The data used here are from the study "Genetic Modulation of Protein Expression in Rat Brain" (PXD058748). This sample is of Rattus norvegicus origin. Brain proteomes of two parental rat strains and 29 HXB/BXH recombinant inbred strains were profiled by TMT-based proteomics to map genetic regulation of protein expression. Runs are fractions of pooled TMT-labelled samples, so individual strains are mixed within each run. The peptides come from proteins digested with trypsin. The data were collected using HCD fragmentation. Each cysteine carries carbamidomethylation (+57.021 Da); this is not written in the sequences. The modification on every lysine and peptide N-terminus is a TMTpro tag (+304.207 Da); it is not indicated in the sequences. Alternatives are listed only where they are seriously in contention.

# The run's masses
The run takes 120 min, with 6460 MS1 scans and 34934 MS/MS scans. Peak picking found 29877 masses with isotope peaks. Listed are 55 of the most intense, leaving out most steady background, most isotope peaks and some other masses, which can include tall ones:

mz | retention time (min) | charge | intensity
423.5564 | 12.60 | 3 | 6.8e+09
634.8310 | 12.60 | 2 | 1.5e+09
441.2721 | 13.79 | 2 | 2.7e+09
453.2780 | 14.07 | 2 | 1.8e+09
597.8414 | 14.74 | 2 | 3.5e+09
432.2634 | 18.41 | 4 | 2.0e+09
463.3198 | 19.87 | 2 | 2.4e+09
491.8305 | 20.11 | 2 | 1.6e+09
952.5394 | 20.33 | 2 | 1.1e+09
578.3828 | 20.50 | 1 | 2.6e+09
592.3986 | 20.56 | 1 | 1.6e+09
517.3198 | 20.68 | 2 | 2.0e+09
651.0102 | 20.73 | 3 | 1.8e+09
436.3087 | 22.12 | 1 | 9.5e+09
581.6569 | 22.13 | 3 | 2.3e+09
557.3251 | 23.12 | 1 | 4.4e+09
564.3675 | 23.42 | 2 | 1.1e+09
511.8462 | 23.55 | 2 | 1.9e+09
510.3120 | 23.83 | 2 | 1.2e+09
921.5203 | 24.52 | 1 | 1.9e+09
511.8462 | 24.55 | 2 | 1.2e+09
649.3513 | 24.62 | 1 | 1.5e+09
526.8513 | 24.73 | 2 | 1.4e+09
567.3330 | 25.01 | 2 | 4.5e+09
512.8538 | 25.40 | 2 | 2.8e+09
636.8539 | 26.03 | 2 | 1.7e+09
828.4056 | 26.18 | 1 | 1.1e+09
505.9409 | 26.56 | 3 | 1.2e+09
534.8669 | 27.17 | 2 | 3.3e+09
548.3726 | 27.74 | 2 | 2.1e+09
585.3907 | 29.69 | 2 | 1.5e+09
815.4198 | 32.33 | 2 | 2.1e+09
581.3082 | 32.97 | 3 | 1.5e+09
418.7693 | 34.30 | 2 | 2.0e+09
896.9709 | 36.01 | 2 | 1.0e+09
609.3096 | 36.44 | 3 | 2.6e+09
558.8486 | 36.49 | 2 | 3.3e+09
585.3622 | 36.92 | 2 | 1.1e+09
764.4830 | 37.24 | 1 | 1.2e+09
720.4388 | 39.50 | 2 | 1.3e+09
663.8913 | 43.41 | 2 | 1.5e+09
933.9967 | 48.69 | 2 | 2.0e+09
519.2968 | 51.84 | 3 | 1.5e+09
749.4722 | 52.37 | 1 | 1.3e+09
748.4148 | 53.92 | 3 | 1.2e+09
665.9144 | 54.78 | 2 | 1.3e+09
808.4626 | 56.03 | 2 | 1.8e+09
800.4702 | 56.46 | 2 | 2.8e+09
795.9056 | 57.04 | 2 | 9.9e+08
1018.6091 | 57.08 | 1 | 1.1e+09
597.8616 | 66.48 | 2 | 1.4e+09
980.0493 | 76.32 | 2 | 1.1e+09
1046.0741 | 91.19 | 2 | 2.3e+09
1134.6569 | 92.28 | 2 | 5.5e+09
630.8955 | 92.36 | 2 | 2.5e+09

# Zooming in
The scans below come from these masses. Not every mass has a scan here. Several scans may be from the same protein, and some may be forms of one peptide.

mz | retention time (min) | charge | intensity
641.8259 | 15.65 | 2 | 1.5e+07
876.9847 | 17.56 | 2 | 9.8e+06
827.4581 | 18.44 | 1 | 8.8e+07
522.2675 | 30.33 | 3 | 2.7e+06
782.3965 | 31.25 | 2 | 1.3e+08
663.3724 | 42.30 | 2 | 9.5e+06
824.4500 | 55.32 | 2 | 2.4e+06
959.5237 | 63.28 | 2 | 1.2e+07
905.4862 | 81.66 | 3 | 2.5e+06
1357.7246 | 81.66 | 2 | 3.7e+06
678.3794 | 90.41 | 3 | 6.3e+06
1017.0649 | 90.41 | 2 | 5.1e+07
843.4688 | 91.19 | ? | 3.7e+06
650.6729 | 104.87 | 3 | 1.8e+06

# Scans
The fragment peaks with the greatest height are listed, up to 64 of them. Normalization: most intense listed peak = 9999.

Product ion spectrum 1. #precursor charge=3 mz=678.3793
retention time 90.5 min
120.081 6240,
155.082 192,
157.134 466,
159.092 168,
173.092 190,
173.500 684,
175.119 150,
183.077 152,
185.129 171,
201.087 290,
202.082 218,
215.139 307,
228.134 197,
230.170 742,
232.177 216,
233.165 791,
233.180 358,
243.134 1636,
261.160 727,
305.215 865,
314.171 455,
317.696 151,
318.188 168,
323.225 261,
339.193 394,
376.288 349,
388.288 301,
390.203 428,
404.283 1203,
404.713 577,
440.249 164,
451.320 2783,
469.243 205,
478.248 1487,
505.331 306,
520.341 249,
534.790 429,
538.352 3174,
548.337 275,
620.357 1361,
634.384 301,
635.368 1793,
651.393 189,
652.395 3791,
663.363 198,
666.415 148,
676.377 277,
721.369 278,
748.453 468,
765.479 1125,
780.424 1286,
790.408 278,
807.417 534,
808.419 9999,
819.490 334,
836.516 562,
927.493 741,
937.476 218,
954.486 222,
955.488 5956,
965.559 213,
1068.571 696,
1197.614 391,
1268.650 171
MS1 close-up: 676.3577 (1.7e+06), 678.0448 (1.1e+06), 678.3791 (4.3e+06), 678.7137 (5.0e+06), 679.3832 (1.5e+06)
Explained peaks: {"451.32": "y1 +K", "538.35": "y2 +S", "652.40": "y3 +N", "765.48": "y4 +L", "836.52": "y5 +A", "965.56": "y6 +E", "404.28": "b1 +V", "505.33": "b2 +T", "620.36": "b3 +D", "808.42": "b5 +GM", "955.49": "b6 +F", "1068.57": "b7 +L", "1197.61": "b8 +E", "1268.65": "b9 +A", "520.34": "y2-H2O", "634.38": "y3-H2O", "635.37": "y3-NH3", "317.70": "y3-H2O++", "318.19": "y3-NH3++", "748.45": "y4-NH3", "819.49": "y5-NH3", "790.41": "b5-H2O", "937.48": "b6-H2O", "376.29": "a1", "780.42": "a5", "927.49": "a6", "157.13": "int(AL-CO)", "173.09": "int(EA-CO)", "183.08": "int(EA-H2O)", "185.13": "int(AL)", "201.09": "int(EA)", "202.08": "int(NS)", "215.14": "int(LE-CO)", "228.13": "int(LN)", "233.17": "int(FL-CO)", "243.13": "int(LE)", "261.16": "int(FL)", "314.17": "int(LEA)", "390.20": "int(FLE)", "120.08": "immonium F", "305.22": "whole tag"}
Candidates, best first:
- VTDGMFLEALNSK (prob. 0.99)
From: Unconventional myosin-Id (Myo1d, Q63357)

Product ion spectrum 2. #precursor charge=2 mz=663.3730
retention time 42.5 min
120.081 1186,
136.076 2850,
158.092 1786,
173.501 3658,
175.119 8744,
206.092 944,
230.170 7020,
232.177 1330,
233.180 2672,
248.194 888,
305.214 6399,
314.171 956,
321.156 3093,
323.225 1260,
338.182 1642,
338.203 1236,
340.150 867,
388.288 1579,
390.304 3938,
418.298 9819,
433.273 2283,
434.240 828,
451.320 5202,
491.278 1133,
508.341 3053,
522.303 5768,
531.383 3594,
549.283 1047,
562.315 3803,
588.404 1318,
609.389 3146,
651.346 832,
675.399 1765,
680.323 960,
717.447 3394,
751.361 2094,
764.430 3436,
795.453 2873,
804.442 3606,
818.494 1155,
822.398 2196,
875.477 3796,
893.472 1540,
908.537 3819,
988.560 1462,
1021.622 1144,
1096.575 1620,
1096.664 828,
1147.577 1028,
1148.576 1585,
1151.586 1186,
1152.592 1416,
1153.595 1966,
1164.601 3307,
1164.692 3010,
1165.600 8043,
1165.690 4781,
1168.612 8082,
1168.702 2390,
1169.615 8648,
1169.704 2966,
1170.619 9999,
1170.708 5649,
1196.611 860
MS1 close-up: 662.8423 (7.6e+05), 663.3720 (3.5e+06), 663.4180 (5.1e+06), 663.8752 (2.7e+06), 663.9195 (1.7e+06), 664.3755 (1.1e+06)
Explained peaks: {"175.12": "y1 +R", "338.18": "y2 +Y", "522.30": "y4 +AL", "651.35": "y5 +E", "764.43": "y6 +I", "893.47": "y7 +E", "433.27": "b1 +Q", "562.32": "b2 +E", "675.40": "b3 +I", "804.44": "b4 +E", "875.48": "b5 +A", "988.56": "b6 +L", "158.09": "y1-NH3", "321.16": "y2-NH3", "434.24": "y3-NH3", "314.17": "int(IEA)", "136.08": "immonium Y", "305.21": "whole tag"}
Candidates, best first:
- QEIEALYR (prob. 0.99)
From: non-specific serine/threonine protein kinase (Wnk2, A0A0G2KAS8)

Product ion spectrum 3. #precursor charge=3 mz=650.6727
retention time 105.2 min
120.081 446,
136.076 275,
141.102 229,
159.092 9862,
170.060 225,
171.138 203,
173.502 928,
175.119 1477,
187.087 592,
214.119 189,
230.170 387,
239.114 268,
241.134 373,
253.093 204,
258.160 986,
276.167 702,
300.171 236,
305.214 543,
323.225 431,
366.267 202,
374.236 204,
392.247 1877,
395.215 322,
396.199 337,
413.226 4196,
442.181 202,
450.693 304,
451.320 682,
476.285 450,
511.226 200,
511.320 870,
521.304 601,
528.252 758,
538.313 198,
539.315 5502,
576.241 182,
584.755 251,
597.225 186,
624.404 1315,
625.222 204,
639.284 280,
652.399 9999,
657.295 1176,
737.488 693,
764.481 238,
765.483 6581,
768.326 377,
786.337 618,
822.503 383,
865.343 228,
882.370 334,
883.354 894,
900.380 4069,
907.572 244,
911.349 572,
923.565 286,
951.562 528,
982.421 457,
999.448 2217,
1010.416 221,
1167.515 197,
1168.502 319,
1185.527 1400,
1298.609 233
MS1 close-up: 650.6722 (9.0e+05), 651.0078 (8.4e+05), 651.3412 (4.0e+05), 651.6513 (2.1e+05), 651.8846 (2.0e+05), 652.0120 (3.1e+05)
Explained peaks: {"175.12": "y1 +R", "276.17": "y2 +T", "413.23": "y3 +H", "528.25": "y4 +D", "657.30": "y5 +E", "786.34": "y6 +E", "900.38": "y7 +N", "450.69": "y7++", "999.45": "y8 +V", "1185.53": "y9 +W", "1298.61": "y10 +I", "392.25": "b1 +S", "539.32": "b2 +F", "652.40": "b3 +L", "765.48": "b4 +I", "951.56": "b5 +W", "395.22": "y3-H2O", "396.20": "y3-NH3", "511.23": "y4-NH3", "639.28": "y5-H2O", "768.33": "y6-H2O", "882.37": "y7-H2O", "883.35": "y7-NH3", "442.18": "y7-NH3++", "982.42": "y8-NH3", "1167.52": "y9-H2O", "1168.50": "y9-NH3", "584.76": "y9-NH3++", "521.30": "b2-H2O", "511.32": "a2", "624.40": "a3", "737.49": "a4", "923.57": "a5", "214.12": "int(VN)", "239.11": "int(HT)", "253.09": "int(DH)", "300.17": "int(IW)", "120.08": "immonium F", "159.09": "immonium W", "305.21": "whole tag"}
Candidates, best first:
- SFLIWVNEEDHTR (prob. 0.99)
From: Creatine kinase U-type, mitochondrial (Ckmt1, P25809)

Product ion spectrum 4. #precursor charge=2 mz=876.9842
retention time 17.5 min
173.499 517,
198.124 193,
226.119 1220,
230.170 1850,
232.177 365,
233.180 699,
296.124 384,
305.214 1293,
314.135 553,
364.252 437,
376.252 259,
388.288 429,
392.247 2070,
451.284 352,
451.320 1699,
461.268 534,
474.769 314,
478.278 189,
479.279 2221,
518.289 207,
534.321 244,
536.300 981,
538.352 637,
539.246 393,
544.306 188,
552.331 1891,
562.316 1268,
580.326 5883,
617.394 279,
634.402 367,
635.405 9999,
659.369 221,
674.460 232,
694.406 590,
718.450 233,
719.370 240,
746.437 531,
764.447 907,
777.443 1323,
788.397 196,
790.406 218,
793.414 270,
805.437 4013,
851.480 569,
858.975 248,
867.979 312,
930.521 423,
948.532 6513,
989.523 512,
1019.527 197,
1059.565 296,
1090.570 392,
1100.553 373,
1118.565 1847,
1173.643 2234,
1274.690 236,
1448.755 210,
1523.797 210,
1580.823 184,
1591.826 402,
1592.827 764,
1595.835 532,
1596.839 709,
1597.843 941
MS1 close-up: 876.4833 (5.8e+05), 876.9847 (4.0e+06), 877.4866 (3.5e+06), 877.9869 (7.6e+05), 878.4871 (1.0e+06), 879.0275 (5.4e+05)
Explained peaks: {"451.32": "y1 +K", "538.35": "y2 +S", "635.41": "y3 +P", "764.45": "y4 +E", "851.48": "y5 +S", "948.53": "y6 +P", "474.77": "y6++", "1173.64": "y8 +PQ", "1274.69": "y9 +T", "392.25": "b1 +S", "479.28": "b2 +S", "580.33": "b3 +T", "805.44": "b5 +PQ", "989.52": "b7 +PS", "1118.57": "b8 +E", "617.39": "y3-H2O", "746.44": "y4-H2O", "930.52": "y6-H2O", "1059.57": "y7-NH3", "461.27": "b2-H2O", "562.32": "b3-H2O", "659.37": "b4-H2O", "1100.55": "b8-H2O", "364.25": "a1", "451.28": "a2", "552.33": "a3", "777.44": "a5", "1090.57": "a8", "867.98": "precursor-H2O++", "198.12": "int(PQ-CO)", "226.12": "int(PQ)", "296.12": "int(PSE-H2O)", "314.14": "int(PSE)", "539.25": "int(PQPSE)", "305.21": "whole tag"}
Candidates, best first:
- SSTPQPSEPSK (prob. 0.99)
From: DDHD domain containing 1 (Ddhd1, A0A8I5ZSB2)

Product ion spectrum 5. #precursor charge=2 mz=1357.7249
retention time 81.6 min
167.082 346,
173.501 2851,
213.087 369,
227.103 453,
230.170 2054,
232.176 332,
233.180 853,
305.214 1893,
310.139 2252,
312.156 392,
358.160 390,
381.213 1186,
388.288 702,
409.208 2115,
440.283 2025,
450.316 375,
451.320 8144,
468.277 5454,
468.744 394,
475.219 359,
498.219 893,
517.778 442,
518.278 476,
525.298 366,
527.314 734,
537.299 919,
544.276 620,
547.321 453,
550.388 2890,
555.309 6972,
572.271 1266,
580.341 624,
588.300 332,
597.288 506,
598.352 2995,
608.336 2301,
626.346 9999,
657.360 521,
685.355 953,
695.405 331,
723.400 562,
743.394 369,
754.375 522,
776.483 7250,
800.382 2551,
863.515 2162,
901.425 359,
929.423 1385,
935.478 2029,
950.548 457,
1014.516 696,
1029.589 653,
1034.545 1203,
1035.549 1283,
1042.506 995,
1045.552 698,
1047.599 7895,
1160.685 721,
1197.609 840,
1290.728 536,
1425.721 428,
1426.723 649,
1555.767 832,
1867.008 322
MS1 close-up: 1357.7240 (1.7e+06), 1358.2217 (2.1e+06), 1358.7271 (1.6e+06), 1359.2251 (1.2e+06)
Explained peaks: {"451.32": "y1 +K", "550.39": "y2 +V", "776.48": "y4 +PE", "863.52": "y5 +S", "950.55": "y6 +S", "1047.60": "y7 +P", "1160.69": "y8 +I", "468.28": "b1 +Y", "555.31": "b2 +S", "626.35": "b3 +A", "723.40": "b4 +P", "935.48": "b6 +PD", "1034.55": "b7 +V", "1197.61": "b8 +Y", "1425.72": "b10 +LD", "1029.59": "y7-H2O", "537.30": "b2-H2O", "608.34": "b3-H2O", "440.28": "a1", "527.31": "a2", "598.35": "a3", "695.41": "a4", "213.09": "int(PD)", "227.10": "int(PE)", "310.14": "int(PPD)", "312.16": "int(PDV)", "358.16": "int(LDE)", "409.21": "int(PPDV)", "475.22": "int(PDVY)", "498.22": "int(PSSPE)", "572.27": "int(PPDVY)", "588.30": "int(PDVYL)", "597.29": "int(PSSPEV)", "685.36": "int(PPDVYL)", "305.21": "whole tag", "1035.55": "b7 isotope", "1426.72": "b10 isotope"}
Candidates, best first:
- YSAPPDVYLDEIPSSPEVK (prob. 0.99)
From: non-specific serine/threonine protein kinase (Wnk2, A0A0G2KAS8)

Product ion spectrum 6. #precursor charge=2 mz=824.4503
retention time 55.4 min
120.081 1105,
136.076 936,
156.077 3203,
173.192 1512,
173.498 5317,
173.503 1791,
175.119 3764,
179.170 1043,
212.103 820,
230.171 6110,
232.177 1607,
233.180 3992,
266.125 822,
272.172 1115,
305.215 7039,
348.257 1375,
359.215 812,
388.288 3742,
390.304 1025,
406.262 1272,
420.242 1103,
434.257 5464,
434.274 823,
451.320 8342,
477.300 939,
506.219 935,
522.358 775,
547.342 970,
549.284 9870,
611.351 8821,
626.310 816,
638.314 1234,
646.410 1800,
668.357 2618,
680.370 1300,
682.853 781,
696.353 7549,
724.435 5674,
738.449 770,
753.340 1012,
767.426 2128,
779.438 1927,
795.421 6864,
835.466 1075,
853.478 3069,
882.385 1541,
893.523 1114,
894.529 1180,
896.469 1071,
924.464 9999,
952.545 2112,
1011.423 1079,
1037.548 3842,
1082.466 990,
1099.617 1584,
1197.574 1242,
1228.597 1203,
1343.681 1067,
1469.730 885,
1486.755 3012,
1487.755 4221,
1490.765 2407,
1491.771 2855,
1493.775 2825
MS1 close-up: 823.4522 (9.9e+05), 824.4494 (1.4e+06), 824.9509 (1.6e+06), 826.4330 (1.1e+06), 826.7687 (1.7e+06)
Explained peaks: {"451.32": "y1 +K", "611.35": "y2 +C", "724.44": "y3 +I", "853.48": "y4 +E", "952.55": "y5 +V", "1099.62": "y6 +F", "434.26": "b1 +E", "549.28": "b2 +D", "696.35": "b3 +F", "795.42": "b4 +V", "924.46": "b5 +E", "1037.55": "b6 +I", "1197.57": "b7 +C", "835.47": "y4-H2O", "406.26": "a1", "668.36": "a3", "767.43": "a4", "896.47": "a5", "120.08": "immonium F", "305.22": "whole tag"}
Candidates, best first:
- EDFVEICK (prob. 0.99)
From: Multiple myeloma tumor-associated protein 2 homolog (Mmtag2, Q5M9I6)

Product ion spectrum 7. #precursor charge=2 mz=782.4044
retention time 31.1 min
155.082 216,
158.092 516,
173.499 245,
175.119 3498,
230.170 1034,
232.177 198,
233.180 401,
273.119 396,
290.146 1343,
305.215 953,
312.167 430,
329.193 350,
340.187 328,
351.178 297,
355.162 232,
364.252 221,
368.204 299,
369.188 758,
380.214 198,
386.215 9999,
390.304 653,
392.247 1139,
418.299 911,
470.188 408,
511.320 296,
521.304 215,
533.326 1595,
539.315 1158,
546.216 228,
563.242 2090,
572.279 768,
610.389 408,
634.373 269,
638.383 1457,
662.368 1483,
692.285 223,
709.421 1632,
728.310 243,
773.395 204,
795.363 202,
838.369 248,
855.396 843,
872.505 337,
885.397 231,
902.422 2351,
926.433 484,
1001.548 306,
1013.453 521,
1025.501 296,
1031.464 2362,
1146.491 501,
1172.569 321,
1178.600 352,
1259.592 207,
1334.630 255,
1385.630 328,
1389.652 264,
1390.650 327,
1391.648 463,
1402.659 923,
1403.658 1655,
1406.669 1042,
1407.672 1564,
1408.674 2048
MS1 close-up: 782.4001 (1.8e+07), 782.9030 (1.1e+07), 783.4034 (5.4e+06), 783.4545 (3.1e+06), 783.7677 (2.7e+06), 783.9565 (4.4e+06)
Explained peaks: {"175.12": "y1 +R", "329.19": "y3 +PG", "386.22": "y4 +G", "572.28": "y6 +AD", "855.40": "y9 +PGE", "926.43": "y10 +A", "1025.50": "y11 +V", "1172.57": "y12 +F", "392.25": "b1 +S", "539.32": "b2 +F", "638.38": "b3 +V", "709.42": "b4 +A", "1178.60": "b9", "158.09": "y1-NH3", "312.17": "y3-NH3", "368.20": "y4-H2O", "369.19": "y4-NH3", "838.37": "y9-NH3", "521.30": "b2-H2O", "364.25": "a1", "511.32": "a2", "610.39": "a3", "155.08": "int(PG)", "355.16": "int(APGE)", "470.19": "int(PGEAD)", "305.22": "whole tag"}
Candidates, best first:
- SFVAPGEADGPGR (prob. 0.99)
From: Centrosomal protein 170B (Cep170b, D4A1G8)
Probably co-isolated: IDEPLEGSEDR [z=2] - y2 290.15, b2 533.33, y5 563.24, b3 662.37, y6 692.29, b5 872.51, y8 902.42, b6 1001.55, y9 1031.46, y10 1146.49

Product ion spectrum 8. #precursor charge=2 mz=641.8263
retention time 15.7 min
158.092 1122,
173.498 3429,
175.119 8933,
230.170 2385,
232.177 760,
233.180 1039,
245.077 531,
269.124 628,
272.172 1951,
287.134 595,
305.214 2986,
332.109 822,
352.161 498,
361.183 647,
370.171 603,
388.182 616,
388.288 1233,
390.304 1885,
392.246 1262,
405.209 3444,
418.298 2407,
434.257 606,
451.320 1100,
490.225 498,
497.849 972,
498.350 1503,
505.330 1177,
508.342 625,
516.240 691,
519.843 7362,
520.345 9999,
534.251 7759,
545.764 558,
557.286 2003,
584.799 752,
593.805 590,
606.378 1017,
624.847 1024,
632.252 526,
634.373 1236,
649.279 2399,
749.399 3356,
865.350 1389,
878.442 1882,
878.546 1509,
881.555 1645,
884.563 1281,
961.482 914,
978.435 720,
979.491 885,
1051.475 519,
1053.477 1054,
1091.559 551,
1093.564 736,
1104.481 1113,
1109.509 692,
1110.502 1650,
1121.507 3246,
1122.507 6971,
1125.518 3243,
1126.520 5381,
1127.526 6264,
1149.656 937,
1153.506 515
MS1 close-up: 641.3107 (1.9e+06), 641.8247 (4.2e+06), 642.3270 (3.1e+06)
Explained peaks: {"175.12": "y1 +R", "405.21": "y3 +TE", "534.25": "y4 +E", "649.28": "y5 +D", "865.35": "y7 +SE", "418.30": "b1 +I", "505.33": "b2 +S", "634.37": "b3 +E", "749.40": "b4 +D", "878.44": "b5 +E", "979.49": "b6 +T", "158.09": "y1-NH3", "287.13": "y2-NH3", "388.18": "y3-NH3", "516.24": "y4-H2O", "632.25": "y5-NH3", "961.48": "b6-H2O", "390.30": "a1", "606.38": "a3", "332.11": "int(SED)", "305.21": "whole tag"}
Candidates, best first:
- ISEDETER (prob. 0.99)
From: Apoptotic chromatin condensation inducer in the nucleus (Acin1, E9PST5)

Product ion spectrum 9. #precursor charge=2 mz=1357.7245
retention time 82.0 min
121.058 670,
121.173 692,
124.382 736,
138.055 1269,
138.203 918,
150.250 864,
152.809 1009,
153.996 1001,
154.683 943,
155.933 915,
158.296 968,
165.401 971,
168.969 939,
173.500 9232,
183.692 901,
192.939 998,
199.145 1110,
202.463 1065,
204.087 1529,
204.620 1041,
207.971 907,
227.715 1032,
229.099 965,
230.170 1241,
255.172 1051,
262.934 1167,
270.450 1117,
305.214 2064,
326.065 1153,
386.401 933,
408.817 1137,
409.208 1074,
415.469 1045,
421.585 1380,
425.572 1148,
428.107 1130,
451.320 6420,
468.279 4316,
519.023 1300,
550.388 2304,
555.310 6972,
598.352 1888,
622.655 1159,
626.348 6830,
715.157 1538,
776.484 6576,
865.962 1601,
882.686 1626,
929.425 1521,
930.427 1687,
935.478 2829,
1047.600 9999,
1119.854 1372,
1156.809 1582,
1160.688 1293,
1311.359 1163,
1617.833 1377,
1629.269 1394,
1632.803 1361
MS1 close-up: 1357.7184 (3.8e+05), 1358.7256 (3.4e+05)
Same precursor as scan 5 and at about the same time. Shared peaks include that scan's b2, b3, b6, y1, y2, y4, y7 and y8.
Explained peaks: {"451.32": "y1 +K", "550.39": "y2 +V", "776.48": "y4 +PE", "1047.60": "y7 +PSS", "1160.69": "y8 +I", "468.28": "b1 +Y", "555.31": "b2 +S", "626.35": "b3 +A", "935.48": "b6 +PPD", "598.35": "a3", "409.21": "int(PPDV)", "305.21": "whole tag"}
Candidates, best first:
- YSAPPDVYLDEIPSSPEVK (prob. 0.99)
From: non-specific serine/threonine protein kinase (Wnk2, A0A0G2KAS8)

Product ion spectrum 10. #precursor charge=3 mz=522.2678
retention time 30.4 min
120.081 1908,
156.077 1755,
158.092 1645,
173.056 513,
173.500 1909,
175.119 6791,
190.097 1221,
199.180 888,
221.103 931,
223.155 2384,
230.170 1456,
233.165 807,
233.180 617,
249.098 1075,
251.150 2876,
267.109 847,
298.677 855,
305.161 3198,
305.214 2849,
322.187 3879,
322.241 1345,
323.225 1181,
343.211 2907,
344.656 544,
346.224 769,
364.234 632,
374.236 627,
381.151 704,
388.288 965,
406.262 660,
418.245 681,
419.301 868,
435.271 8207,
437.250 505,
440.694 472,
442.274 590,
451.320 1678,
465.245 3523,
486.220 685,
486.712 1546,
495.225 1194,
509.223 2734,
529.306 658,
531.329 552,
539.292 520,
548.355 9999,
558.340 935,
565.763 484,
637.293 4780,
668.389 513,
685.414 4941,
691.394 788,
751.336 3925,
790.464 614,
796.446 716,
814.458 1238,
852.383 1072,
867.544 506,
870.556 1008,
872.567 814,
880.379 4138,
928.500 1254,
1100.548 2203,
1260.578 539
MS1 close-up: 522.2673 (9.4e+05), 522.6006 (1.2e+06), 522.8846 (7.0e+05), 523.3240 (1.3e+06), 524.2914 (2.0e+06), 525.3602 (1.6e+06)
Explained peaks: {"175.12": "y1 +R", "322.19": "y2 +F", "435.27": "y3 +I", "548.36": "y4 +L", "685.41": "y5 +H", "343.21": "y5++", "814.46": "y6 +E", "928.50": "y7 +N", "1100.55": "y9 +GD", "465.25": "b1 +C", "637.29": "b3 +GD", "751.34": "b4 +N", "880.38": "b5 +E", "509.22": "b6++ +H", "565.76": "b7++ +L", "158.09": "y1-NH3", "305.16": "y2-NH3", "418.25": "y3-NH3", "531.33": "y4-NH3", "668.39": "y5-NH3", "796.45": "y6-H2O", "437.25": "a1", "852.38": "a5", "173.06": "int(GD)", "223.16": "int(HL-CO)", "249.10": "int(EH-H2O)", "251.15": "int(HL)", "267.11": "int(EH)", "364.23": "int(HLI)", "381.15": "int(NEH)", "120.08": "immonium F", "305.21": "whole tag"}
Candidates, best first:
- CGDNEHLIFR (prob. 0.99)
From: Disabled homolog 2-interacting protein (Dab2ip, Q6P730)

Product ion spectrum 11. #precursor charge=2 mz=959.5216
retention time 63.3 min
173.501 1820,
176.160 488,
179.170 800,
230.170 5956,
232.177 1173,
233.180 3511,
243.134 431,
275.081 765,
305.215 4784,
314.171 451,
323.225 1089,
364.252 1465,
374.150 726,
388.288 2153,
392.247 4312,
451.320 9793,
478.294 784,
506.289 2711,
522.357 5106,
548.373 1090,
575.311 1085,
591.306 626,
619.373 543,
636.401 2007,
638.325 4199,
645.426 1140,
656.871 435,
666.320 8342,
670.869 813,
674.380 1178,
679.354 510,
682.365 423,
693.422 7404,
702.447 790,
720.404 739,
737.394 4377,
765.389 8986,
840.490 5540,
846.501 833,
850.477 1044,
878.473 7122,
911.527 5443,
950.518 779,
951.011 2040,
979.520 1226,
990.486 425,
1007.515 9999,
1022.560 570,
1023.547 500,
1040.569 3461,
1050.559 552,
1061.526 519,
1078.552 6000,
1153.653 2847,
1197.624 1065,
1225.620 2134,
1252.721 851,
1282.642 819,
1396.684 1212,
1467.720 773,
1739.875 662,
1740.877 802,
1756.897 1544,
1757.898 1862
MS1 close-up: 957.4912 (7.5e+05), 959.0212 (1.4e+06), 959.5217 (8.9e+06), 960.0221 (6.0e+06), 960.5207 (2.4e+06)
Explained peaks: {"451.32": "y1 +K", "522.36": "y2 +A", "636.40": "y3 +N", "693.42": "y4 +G", "840.49": "y5 +F", "911.53": "y6 +A", "1040.57": "y7 +E", "1153.65": "y8 +L", "1252.72": "y9 +V", "392.25": "b1 +S", "506.29": "b2 +N", "666.32": "b3 +C", "765.39": "b4 +V", "878.47": "b5 +L", "1007.52": "b6 +E", "1078.55": "b7 +A", "1225.62": "b8 +F", "1282.64": "b9 +G", "1396.68": "b10 +N", "1467.72": "b11 +A", "619.37": "y3-NH3", "1022.56": "y7-H2O", "1023.55": "y7-NH3", "990.49": "b6-NH3", "1061.53": "b7-NH3", "364.25": "a1", "478.29": "a2", "638.33": "a3", "737.39": "a4", "850.48": "a5", "979.52": "a6", "1050.56": "a7", "1197.62": "a8", "950.52": "precursor-H2O++", "951.01": "precursor-NH3++", "243.13": "int(LE)", "275.08": "int(NC)", "314.17": "int(LEA)", "374.15": "int(NCV)", "305.22": "whole tag"}
Candidates, best first:
- SNCVLEAFGNAK (prob. 0.99)
From: Unconventional myosin-Id (Myo1d, Q63357)

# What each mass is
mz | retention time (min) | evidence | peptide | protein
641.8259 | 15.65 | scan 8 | ISEDETER | Acin1
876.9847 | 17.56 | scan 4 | SSTPQPSEPSK | Ddhd1
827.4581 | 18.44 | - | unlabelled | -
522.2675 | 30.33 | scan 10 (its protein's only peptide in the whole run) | CGDNEHLIFR | Dab2ip (rests on one peptide)
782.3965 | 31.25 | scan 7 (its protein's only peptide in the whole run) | SFVAPGEADGPGR | Cep170b (rests on one peptide)
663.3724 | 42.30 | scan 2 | QEIEALYR | Wnk2
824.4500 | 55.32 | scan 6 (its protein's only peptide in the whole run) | EDFVEICK | Mmtag2 (rests on one peptide)
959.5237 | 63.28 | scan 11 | SNCVLEAFGNAK | Myo1d
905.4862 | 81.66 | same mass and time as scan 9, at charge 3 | YSAPPDVYLDEIPSSPEVK | Wnk2
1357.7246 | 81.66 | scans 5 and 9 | YSAPPDVYLDEIPSSPEVK | Wnk2
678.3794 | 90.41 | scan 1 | VTDGMFLEALNSK | Myo1d
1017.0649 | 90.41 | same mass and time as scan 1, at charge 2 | VTDGMFLEALNSK | Myo1d
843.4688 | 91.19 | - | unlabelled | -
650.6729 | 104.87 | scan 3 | SFLIWVNEEDHTR | Ckmt1

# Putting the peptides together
- Scans 1 and 11: 2 peptides of Unconventional myosin-Id (Myo1d, Q63357). These scans cover residues 141-152 and 466-478 of its 1006 residues.
- Scans 2, 5 and 9: 2 peptides of non-specific serine/threonine protein kinase (Wnk2, A0A0G2KAS8). These scans cover residues 1716-1734 and 1866-1873 of its 2153 residues.